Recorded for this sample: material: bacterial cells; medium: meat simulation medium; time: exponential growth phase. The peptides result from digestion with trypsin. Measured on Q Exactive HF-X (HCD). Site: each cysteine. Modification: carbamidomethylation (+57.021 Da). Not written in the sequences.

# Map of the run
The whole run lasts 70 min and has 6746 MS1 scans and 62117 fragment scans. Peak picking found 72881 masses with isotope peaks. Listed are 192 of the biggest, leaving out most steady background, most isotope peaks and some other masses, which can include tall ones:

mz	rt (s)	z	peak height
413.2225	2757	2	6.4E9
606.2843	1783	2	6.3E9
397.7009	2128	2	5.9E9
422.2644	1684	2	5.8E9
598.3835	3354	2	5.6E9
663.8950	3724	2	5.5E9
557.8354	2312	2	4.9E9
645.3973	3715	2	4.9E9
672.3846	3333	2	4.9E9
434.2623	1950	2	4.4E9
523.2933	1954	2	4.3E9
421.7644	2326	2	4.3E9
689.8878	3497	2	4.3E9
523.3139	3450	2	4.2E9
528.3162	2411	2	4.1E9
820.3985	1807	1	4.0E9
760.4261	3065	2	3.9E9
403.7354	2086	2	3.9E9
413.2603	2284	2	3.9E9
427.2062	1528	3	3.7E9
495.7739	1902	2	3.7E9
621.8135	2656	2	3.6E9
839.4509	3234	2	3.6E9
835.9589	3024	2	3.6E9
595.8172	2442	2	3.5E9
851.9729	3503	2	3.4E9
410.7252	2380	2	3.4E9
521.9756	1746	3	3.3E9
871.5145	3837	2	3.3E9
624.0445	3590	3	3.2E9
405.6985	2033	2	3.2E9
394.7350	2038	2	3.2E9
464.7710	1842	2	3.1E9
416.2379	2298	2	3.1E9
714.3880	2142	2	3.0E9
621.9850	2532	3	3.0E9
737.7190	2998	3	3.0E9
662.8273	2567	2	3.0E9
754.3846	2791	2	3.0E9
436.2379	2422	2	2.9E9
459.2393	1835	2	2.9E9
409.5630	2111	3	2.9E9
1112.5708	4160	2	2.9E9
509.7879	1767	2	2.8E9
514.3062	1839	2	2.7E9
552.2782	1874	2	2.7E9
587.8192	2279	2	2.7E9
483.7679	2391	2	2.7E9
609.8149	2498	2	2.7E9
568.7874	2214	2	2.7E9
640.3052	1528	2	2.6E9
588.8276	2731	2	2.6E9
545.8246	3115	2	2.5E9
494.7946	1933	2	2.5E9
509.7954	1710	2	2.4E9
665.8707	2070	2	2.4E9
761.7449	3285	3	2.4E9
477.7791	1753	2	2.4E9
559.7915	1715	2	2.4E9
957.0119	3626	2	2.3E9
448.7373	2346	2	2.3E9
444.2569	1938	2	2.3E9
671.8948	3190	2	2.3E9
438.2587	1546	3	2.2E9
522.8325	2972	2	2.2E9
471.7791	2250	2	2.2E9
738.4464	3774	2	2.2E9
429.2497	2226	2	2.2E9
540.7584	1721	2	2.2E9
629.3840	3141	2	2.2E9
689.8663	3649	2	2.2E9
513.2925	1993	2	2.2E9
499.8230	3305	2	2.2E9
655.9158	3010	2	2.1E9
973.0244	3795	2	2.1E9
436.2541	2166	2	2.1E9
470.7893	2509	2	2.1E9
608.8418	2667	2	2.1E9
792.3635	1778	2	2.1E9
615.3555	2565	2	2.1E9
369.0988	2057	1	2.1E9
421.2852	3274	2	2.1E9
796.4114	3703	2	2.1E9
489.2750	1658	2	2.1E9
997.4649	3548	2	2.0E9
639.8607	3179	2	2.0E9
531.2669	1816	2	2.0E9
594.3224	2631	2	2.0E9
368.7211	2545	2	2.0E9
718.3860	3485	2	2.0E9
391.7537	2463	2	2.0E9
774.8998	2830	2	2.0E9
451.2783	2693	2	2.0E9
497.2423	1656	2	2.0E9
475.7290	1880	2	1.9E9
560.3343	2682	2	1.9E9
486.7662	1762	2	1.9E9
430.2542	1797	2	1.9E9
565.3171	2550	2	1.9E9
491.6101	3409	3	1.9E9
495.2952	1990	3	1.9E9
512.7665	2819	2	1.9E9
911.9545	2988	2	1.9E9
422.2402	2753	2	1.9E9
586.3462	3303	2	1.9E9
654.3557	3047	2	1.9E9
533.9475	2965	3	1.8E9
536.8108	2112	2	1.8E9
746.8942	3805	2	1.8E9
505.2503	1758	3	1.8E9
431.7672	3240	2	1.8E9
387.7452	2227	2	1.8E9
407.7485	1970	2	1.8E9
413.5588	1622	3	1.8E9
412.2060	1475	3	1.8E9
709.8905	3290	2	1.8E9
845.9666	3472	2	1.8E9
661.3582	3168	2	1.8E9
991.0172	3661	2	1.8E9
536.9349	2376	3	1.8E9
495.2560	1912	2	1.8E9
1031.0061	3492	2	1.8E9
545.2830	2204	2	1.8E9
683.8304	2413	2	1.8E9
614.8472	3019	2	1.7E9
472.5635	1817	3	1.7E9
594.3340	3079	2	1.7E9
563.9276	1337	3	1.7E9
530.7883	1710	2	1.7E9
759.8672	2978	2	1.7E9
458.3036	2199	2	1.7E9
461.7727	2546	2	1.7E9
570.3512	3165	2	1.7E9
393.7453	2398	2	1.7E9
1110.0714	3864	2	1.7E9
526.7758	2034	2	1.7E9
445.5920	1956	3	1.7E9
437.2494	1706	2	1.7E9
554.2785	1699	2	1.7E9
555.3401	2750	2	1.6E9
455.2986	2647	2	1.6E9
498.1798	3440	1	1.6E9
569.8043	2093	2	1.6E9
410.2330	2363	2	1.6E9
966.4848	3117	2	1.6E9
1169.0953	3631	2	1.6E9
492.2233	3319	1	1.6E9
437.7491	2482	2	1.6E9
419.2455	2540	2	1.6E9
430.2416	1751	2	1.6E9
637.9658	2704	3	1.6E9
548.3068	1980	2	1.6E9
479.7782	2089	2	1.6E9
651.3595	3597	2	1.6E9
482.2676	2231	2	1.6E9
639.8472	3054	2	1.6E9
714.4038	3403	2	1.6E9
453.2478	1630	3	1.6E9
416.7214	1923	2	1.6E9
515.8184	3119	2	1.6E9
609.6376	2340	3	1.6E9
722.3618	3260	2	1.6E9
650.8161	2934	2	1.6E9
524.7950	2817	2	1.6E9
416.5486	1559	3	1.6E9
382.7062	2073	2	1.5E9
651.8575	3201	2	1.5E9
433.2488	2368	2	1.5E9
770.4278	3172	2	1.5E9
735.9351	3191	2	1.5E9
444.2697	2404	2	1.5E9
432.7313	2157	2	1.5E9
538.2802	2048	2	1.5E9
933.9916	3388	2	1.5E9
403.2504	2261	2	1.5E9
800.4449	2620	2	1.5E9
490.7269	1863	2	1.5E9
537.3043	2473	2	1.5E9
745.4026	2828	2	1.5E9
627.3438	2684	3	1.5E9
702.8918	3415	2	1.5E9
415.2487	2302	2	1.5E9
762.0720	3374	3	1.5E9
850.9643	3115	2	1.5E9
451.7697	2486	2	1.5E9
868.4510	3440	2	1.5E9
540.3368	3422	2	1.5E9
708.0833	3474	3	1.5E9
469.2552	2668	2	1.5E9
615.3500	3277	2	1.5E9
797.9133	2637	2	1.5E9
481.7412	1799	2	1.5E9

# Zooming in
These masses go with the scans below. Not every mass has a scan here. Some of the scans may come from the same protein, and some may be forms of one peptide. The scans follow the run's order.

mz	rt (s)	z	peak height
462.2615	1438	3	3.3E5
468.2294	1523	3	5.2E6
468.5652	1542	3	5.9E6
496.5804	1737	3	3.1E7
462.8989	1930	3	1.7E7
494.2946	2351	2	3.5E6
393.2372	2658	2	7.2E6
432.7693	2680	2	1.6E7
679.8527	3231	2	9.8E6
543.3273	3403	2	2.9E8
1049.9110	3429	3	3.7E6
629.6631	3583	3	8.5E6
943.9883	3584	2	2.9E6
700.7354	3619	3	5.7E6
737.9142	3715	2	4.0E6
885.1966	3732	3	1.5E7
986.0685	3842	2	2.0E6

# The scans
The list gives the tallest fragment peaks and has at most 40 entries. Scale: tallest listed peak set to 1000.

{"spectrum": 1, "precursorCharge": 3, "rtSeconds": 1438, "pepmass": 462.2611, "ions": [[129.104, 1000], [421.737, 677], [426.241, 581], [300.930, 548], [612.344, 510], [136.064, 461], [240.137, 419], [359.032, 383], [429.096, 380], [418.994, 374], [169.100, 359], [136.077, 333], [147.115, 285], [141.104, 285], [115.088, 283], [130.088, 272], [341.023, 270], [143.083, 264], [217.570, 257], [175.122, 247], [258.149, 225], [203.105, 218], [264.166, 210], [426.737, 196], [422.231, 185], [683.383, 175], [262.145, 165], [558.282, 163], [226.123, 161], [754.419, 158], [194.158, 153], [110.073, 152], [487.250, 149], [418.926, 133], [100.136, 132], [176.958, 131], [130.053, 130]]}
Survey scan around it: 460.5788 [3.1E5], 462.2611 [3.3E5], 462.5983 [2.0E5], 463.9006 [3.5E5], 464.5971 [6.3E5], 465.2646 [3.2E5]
Explained peaks: none made
Candidates: not identified

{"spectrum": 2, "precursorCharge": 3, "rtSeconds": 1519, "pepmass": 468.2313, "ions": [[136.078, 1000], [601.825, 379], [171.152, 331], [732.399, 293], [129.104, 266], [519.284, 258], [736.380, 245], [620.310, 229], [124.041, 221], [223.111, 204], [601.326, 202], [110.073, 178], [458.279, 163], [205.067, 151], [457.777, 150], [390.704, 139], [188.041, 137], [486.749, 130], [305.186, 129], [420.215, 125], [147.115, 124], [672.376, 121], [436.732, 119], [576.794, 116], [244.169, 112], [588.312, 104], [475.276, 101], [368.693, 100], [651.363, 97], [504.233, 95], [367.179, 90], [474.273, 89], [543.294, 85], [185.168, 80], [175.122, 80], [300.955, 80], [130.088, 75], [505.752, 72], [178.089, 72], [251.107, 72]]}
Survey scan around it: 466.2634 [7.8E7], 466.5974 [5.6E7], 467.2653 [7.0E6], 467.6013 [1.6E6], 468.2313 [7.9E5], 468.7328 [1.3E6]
Explained peaks:
110.07  immonium H
129.10  y1-H2O
130.09  y1-NH3
136.08  immonium Y
147.12  y1
223.11  a2
244.17  y2
251.11  b2
367.18  internal-SAAH
368.69  y6^2
505.75  y8^2
576.79  y10^2
588.31  y11-CH4SO^2
620.31  y11^2
736.38  y6
Candidates:
1. YSAAHHPFTM(ox)PK 99%
Looks chimeric with: GM(ox)NVVDTGK (2+, m/z 468.73): b2 205.07, y3 305.19, y4 420.22, y5 519.28, y7 732.40

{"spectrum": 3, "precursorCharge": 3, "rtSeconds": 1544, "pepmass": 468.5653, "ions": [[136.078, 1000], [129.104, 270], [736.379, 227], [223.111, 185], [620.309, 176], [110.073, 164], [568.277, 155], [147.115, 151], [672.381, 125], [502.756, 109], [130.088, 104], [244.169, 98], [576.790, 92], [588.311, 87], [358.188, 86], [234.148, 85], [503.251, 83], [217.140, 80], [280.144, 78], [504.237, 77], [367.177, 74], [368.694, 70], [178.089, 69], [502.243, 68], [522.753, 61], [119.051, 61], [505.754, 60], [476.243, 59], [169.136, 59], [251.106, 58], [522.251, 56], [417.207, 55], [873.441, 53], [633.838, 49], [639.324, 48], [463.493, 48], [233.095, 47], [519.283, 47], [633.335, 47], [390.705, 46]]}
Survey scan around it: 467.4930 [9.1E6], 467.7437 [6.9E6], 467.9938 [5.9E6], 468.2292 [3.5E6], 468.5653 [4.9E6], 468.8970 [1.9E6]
Explained peaks:
110.07  immonium H
129.10  y1-H2O
130.09  y1-NH3
136.08  immonium Y
147.12  y1
223.11  a2
233.10  b2-H2O
244.17  y2
251.11  b2
280.14  internal-AAH
367.18  internal-SAAH
368.69  y6^2
417.21  internal-AAHH
505.75  y8^2
568.28  y10-NH3^2
576.79  y10^2
588.31  y11-CH4SO^2
620.31  y11^2
639.32  y5
672.38  y6-CH4SO
736.38  y6
873.44  y7
Candidates:
1. YSAAHHPFTM(ox)PK isolated at M+1 99%

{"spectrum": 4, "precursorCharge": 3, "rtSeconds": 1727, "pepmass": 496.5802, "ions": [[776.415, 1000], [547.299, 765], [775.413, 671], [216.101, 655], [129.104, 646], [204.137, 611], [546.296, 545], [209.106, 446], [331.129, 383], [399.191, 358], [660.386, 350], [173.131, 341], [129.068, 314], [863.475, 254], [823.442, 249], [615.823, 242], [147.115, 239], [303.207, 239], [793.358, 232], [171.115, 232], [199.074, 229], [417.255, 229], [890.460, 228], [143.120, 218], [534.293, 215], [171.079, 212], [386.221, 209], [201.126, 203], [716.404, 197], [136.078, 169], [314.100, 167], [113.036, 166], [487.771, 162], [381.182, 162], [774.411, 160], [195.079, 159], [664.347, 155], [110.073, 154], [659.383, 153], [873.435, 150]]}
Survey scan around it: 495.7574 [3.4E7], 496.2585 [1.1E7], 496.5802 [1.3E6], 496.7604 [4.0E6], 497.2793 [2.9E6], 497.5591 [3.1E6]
Explained peaks: none made
Candidates: not identified

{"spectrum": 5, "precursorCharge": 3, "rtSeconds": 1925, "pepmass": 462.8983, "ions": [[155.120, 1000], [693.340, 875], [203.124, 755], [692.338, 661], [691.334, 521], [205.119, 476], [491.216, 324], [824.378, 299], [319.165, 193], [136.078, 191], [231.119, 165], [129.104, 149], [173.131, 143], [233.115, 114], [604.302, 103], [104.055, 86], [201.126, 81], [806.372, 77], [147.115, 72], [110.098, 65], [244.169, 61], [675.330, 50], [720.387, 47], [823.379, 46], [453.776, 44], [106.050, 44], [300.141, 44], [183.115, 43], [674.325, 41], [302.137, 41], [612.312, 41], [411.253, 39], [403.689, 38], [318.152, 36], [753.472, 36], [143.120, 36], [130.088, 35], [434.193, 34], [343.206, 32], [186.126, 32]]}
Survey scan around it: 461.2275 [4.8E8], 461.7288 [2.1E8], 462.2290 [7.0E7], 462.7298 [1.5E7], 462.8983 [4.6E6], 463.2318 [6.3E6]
Against scan 2, the neutral mass is about 16.00 Da lighter. Shared peaks include scan 2's y1 and y2. Shifted by that mass, divided by the ion's charge: scan 2's y6 to 720.39, y11^2 to 612.31.
Explained peaks:
104.06  immonium M
130.09  y1-NH3
136.08  immonium Y
147.12  y1
244.17  y2
612.31  y11^2
720.39  y6
Candidates:
1. YSAAHHPFTMPK 90%

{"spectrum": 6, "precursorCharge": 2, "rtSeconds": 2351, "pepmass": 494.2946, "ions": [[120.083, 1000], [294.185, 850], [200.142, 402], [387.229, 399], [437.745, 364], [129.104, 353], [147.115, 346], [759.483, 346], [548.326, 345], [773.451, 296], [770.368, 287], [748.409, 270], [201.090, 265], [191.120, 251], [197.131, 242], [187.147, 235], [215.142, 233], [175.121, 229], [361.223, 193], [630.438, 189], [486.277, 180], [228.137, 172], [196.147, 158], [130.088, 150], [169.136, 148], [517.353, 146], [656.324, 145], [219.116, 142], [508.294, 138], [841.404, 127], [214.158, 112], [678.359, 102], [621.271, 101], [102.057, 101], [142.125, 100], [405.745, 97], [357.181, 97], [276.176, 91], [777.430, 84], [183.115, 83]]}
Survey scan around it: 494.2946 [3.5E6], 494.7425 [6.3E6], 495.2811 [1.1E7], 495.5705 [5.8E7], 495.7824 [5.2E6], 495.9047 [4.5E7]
Explained peaks:
129.10  y1-H2O
130.09  y1-NH3
147.12  y1
187.15  a2
197.13  b2-H2O
215.14  b2
294.19  b3-H2O
387.23  y7^2
773.45  y7
Candidates:
1. LTPDTLVTK 90%

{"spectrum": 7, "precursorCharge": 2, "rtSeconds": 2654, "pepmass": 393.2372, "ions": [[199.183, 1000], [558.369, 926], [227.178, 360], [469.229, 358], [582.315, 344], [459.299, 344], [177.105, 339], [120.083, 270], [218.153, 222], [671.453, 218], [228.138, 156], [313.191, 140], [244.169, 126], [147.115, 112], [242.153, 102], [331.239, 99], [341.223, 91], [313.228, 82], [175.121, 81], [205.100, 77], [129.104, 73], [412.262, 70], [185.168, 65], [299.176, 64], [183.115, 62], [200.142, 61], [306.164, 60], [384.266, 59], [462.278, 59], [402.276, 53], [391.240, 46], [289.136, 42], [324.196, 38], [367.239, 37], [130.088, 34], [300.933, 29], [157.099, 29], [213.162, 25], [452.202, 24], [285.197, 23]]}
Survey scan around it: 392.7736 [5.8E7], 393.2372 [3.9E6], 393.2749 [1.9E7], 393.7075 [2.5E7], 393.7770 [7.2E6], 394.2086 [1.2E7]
Explained peaks:
120.08  immonium F
129.10  y1-H2O
130.09  y1-NH3
147.12  y1
183.12  a2
244.17  y2
324.20  b3
391.24  y3
462.28  y4
Candidates:
1. (pyro)-EVIAFPK 35%

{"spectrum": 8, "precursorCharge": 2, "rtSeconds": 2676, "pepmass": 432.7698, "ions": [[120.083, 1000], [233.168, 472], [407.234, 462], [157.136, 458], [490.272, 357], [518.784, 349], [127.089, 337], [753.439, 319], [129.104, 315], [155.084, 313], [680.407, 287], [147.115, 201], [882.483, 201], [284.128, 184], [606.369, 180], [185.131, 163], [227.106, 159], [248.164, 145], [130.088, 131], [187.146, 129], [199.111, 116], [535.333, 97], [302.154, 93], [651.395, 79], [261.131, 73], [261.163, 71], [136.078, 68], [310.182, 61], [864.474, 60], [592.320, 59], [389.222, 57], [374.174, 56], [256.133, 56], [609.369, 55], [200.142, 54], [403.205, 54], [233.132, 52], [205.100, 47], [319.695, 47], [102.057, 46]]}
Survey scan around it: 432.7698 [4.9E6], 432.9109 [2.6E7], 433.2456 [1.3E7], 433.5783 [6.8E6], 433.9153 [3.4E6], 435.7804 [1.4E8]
Explained peaks:
120.08  immonium F
129.10  y1-H2O
130.09  y1-NH3
147.12  y1
157.14  a2
185.13  b2
248.16  y2
609.37  y5
680.41  y6
Candidates:
1. ALATFITK 98%
Looks chimeric with: LFGPEFAKPYK (3+, m/z 432.91): b2 261.16, y2 310.18, y3 407.23, y4 535.33, y5 606.37, y6 753.44, y7 882.48

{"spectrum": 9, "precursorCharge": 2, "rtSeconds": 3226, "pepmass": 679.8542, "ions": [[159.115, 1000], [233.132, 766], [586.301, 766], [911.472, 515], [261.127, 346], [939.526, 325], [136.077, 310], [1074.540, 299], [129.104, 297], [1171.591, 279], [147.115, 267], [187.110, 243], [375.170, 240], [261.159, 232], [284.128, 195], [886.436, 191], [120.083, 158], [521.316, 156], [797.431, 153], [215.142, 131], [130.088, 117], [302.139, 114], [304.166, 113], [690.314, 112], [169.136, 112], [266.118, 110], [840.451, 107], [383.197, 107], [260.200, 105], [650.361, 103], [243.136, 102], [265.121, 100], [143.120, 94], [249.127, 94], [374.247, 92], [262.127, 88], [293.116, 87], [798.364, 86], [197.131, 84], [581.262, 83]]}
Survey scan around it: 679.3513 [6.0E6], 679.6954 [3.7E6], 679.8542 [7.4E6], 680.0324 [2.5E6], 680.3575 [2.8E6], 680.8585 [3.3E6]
Explained peaks:
120.08  immonium F
129.10  y1-H2O
130.09  y1-NH3
136.08  immonium Y
147.12  y1
159.12  a2
169.14  internal-VP-CO
187.11  b2
197.13  internal-VP
233.13  internal-PY-CO
261.13  internal-PY
261.16  y2
374.25  y3
375.17  internal-PYN
521.32  y4
586.30  y9^2
650.36  y5
797.43  y6
911.47  y7
1074.54  y8
1171.59  y9
Candidates:
1. SVPYNFEFLNK isolated at M+1 99%

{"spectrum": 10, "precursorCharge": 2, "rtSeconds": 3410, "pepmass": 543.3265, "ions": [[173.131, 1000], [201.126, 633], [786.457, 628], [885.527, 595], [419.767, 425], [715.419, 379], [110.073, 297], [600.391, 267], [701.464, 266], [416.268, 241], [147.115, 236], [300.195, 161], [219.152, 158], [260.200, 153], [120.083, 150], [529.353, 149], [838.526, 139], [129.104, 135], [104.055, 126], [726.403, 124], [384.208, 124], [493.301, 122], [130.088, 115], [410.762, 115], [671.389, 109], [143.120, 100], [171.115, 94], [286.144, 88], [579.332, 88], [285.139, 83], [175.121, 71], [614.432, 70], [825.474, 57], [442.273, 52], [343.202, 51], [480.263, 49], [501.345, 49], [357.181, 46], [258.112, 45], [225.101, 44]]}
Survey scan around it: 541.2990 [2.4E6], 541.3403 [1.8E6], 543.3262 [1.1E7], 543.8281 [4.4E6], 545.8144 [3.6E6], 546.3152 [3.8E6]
Explained peaks:
143.12  internal-VA-CO
171.12  internal-VA
173.13  a2
175.12  y1
201.13  b2
258.11  internal-ADA
286.14  internal-VAD
300.20  b3
357.18  internal-VADA
416.27  y4
529.35  y5
600.39  y6
715.42  y7
786.46  y8
885.53  y9
Candidates:
1. SIVADALGALR 99%

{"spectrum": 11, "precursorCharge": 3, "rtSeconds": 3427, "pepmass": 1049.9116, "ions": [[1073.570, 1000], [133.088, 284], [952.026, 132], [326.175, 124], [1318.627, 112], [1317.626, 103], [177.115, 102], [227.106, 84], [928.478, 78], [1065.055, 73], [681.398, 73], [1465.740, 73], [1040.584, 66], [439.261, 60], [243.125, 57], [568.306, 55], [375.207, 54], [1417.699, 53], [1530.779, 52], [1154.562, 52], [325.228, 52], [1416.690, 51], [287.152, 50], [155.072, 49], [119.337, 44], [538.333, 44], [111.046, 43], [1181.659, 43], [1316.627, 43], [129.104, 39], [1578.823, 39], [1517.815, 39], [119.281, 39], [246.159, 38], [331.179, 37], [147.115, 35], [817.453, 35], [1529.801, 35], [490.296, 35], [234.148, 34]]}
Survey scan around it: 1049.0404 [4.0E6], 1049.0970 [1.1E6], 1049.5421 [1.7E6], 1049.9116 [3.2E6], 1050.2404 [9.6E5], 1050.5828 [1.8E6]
Explained peaks: none made
Candidates: not identified

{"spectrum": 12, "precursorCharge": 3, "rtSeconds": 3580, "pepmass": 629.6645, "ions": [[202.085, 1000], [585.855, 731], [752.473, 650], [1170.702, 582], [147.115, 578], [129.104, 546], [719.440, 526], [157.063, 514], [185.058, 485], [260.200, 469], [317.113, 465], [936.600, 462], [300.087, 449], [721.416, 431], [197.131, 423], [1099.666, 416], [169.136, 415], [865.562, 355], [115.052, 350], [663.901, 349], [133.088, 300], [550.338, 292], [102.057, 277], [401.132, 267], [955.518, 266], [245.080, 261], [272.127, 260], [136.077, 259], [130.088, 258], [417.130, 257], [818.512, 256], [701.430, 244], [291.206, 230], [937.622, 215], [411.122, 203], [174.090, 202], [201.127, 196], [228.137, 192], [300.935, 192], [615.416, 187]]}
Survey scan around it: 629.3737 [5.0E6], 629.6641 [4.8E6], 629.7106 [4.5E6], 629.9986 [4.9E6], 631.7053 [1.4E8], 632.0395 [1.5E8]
Explained peaks:
102.06  immonium E
129.10  y1-H2O
130.09  y1-NH3
136.08  immonium Y
147.12  y1
174.09  a2
185.06  b2-NH3
202.09  b2
228.14  internal-GVA
245.08  internal-DE
260.20  y2
272.13  internal-DGV
300.09  b3-NH3
317.11  b3
417.13  internal-DEDG
550.34  y9^2
585.86  y10^2
615.42  y5
663.90  y12^2
721.42  y13^2
752.47  y6
865.56  y7
936.60  y8
1099.67  y9
1170.70  y10
Candidates:
1. SNDEDGVAYAIHELILK 99%

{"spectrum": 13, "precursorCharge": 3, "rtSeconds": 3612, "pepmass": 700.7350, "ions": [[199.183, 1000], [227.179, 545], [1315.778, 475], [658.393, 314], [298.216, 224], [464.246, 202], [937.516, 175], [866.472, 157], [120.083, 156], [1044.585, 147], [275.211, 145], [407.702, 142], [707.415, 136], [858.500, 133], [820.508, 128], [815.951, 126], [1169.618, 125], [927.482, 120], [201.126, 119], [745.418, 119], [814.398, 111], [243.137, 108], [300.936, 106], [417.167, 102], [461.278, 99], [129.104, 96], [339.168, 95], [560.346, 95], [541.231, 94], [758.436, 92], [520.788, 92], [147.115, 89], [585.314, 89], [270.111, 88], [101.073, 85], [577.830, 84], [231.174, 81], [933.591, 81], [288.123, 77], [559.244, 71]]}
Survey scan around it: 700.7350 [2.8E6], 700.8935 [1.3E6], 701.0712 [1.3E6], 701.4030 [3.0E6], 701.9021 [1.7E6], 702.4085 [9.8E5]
Explained peaks:
120.08  immonium F
129.10  y1-H2O
147.12  y1
199.18  a2
227.18  b2
270.11  internal-PGD
275.21  y2
288.12  internal-ATN(deam)
298.22  b3
417.17  internal-TN(deam)AE
461.28  y4
560.35  y5
658.39  y12^2
707.42  y6
758.44  y14^2
815.95  y15^2
820.51  y7
866.47  y16^2
933.59  y8
937.52  y18^2
1315.78  y12
Candidates:
1. LIAATN(deam)AEPGDLLLFVADKK 98%

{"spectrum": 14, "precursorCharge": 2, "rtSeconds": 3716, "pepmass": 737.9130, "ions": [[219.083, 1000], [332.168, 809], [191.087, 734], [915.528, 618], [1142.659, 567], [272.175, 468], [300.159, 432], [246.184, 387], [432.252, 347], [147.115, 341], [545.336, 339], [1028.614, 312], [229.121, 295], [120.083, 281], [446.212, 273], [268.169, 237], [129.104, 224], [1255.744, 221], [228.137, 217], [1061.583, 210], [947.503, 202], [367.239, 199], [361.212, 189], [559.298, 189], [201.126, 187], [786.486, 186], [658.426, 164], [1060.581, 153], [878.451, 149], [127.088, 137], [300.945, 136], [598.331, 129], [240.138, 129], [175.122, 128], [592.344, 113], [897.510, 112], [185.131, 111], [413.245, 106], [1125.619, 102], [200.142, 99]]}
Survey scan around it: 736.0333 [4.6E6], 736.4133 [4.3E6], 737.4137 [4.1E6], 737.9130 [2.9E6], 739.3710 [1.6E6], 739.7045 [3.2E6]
Explained peaks:
129.10  y1-H2O
147.12  y1
185.13  internal-AL
191.09  a2
200.14  internal-LN-CO
219.08  b2
228.14  internal-LN
246.18  y2
268.17  b3-CH4SO
300.16  internal-IAD
332.17  b3
361.21  y3
413.25  internal-IIAD
432.25  y4
446.21  b4
545.34  y5
559.30  b5
658.43  y6
786.49  y7
897.51  y8-H2O
915.53  y8
1028.61  y9
1142.66  y10
1255.74  y11
Candidates:
1. M(ox)ALNIEQIIADVK isolated at M+1 99%

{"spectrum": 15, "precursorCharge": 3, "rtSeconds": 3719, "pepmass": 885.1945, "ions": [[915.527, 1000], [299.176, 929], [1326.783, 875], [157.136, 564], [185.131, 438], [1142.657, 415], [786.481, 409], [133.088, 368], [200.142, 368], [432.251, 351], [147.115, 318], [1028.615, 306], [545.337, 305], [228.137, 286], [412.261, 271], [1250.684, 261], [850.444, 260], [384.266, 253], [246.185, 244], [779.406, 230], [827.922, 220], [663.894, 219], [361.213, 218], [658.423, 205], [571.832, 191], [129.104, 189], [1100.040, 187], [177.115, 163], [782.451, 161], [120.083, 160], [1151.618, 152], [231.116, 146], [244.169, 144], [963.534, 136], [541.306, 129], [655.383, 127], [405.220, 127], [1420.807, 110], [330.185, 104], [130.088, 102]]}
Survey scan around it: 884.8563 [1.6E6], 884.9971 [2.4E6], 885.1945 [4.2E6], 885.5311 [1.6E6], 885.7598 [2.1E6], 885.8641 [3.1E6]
Explained peaks:
129.10  y1-H2O
130.09  y1-NH3
147.12  y1
157.14  a2
185.13  b2
246.19  y2
299.18  b3
384.27  a4
412.26  b4
541.31  b5
782.45  b7
Candidates:
1. ALNIEQIIADLKVSTVLELNDLVK isolated at M+2 85%

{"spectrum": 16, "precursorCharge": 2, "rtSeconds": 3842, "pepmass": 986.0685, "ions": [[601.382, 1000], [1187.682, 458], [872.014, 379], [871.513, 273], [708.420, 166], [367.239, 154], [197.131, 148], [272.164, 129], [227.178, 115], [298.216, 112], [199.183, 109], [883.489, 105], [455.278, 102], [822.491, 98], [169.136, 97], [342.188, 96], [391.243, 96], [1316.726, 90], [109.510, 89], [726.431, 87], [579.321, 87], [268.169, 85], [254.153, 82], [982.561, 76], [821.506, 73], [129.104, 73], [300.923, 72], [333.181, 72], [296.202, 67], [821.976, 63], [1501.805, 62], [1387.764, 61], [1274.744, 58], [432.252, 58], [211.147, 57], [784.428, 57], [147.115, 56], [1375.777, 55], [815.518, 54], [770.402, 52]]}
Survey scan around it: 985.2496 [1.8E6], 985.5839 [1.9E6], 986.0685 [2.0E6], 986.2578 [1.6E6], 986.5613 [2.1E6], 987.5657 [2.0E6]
Against scan 13, the neutral mass is about 129.06 Da lighter. The peaks in common include scan 13's b2, b3 and y1.
Explained peaks:
129.10  y1-H2O
147.12  y1
199.18  a2
227.18  b2
298.22  b3
333.18  y3
432.25  y4
579.32  y5
784.43  b8
1187.68  y11
1316.73  y12
1387.76  y13
1501.81  y14
Candidates:
1. LIAATNAEPGDLLLFVADK 90%

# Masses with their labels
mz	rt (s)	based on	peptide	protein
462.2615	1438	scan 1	unassigned	-
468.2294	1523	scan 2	YSAAHHPFTM(ox)PK	aspS
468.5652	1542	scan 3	YSAAHHPFTM(ox)PK isolated at M+1	aspS
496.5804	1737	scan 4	unassigned	-
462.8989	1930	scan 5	YSAAHHPFTMPK	aspS
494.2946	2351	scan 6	LTPDTLVTK	Sugar-phosphatase (A0A7Z8CYH3)
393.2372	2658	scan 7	(pyro)-EVIAFPK (only a guess)	aspS, if the peptide is right
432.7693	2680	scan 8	ALATFITK	Sugar-phosphatase (A0A7Z8CYH3)
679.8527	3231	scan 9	SVPYNFEFLNK isolated at M+1	Sugar-phosphatase (A0A7Z8CYH3)
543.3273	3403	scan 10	SIVADALGALR	aspS
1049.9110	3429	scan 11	unassigned	-
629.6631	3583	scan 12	SNDEDGVAYAIHELILK	Sugar-phosphatase (A0A7Z8CYH3)
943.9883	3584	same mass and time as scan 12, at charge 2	SNDEDGVAYAIHELILK	Sugar-phosphatase (A0A7Z8CYH3)
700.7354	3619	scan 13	LIAATN(deam)AEPGDLLLFVADKK	aspS
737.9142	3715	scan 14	M(ox)ALNIEQIIADVK isolated at M+1	rplL
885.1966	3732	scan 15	ALNIEQIIADLKVSTVLELNDLVK isolated at M+2	a variant or close relative of rplL
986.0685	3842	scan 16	LIAATNAEPGDLLLFVADK	aspS

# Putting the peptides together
- Scans 2, 3, 5, 10, 13 and 16: 4 peptides of Aspartate--tRNA ligase (aspS, A0A7Z8CXB2). These scans cover residues 380-410 and 445-456 of its 595 residues. Scan 7 may belong here too.
- Scans 6, 8, 9 and 12: 4 peptides of Sugar-phosphatase (CKN69_11050, A0A7Z8CYH3). These scans cover residues 144-152, 182-192 and 245-269 of its 273 residues.
- Scans 14 and 15: 2 peptides of Large ribosomal subunit protein bL12 (rplL, A0A2R7ZU75) or of its close relatives.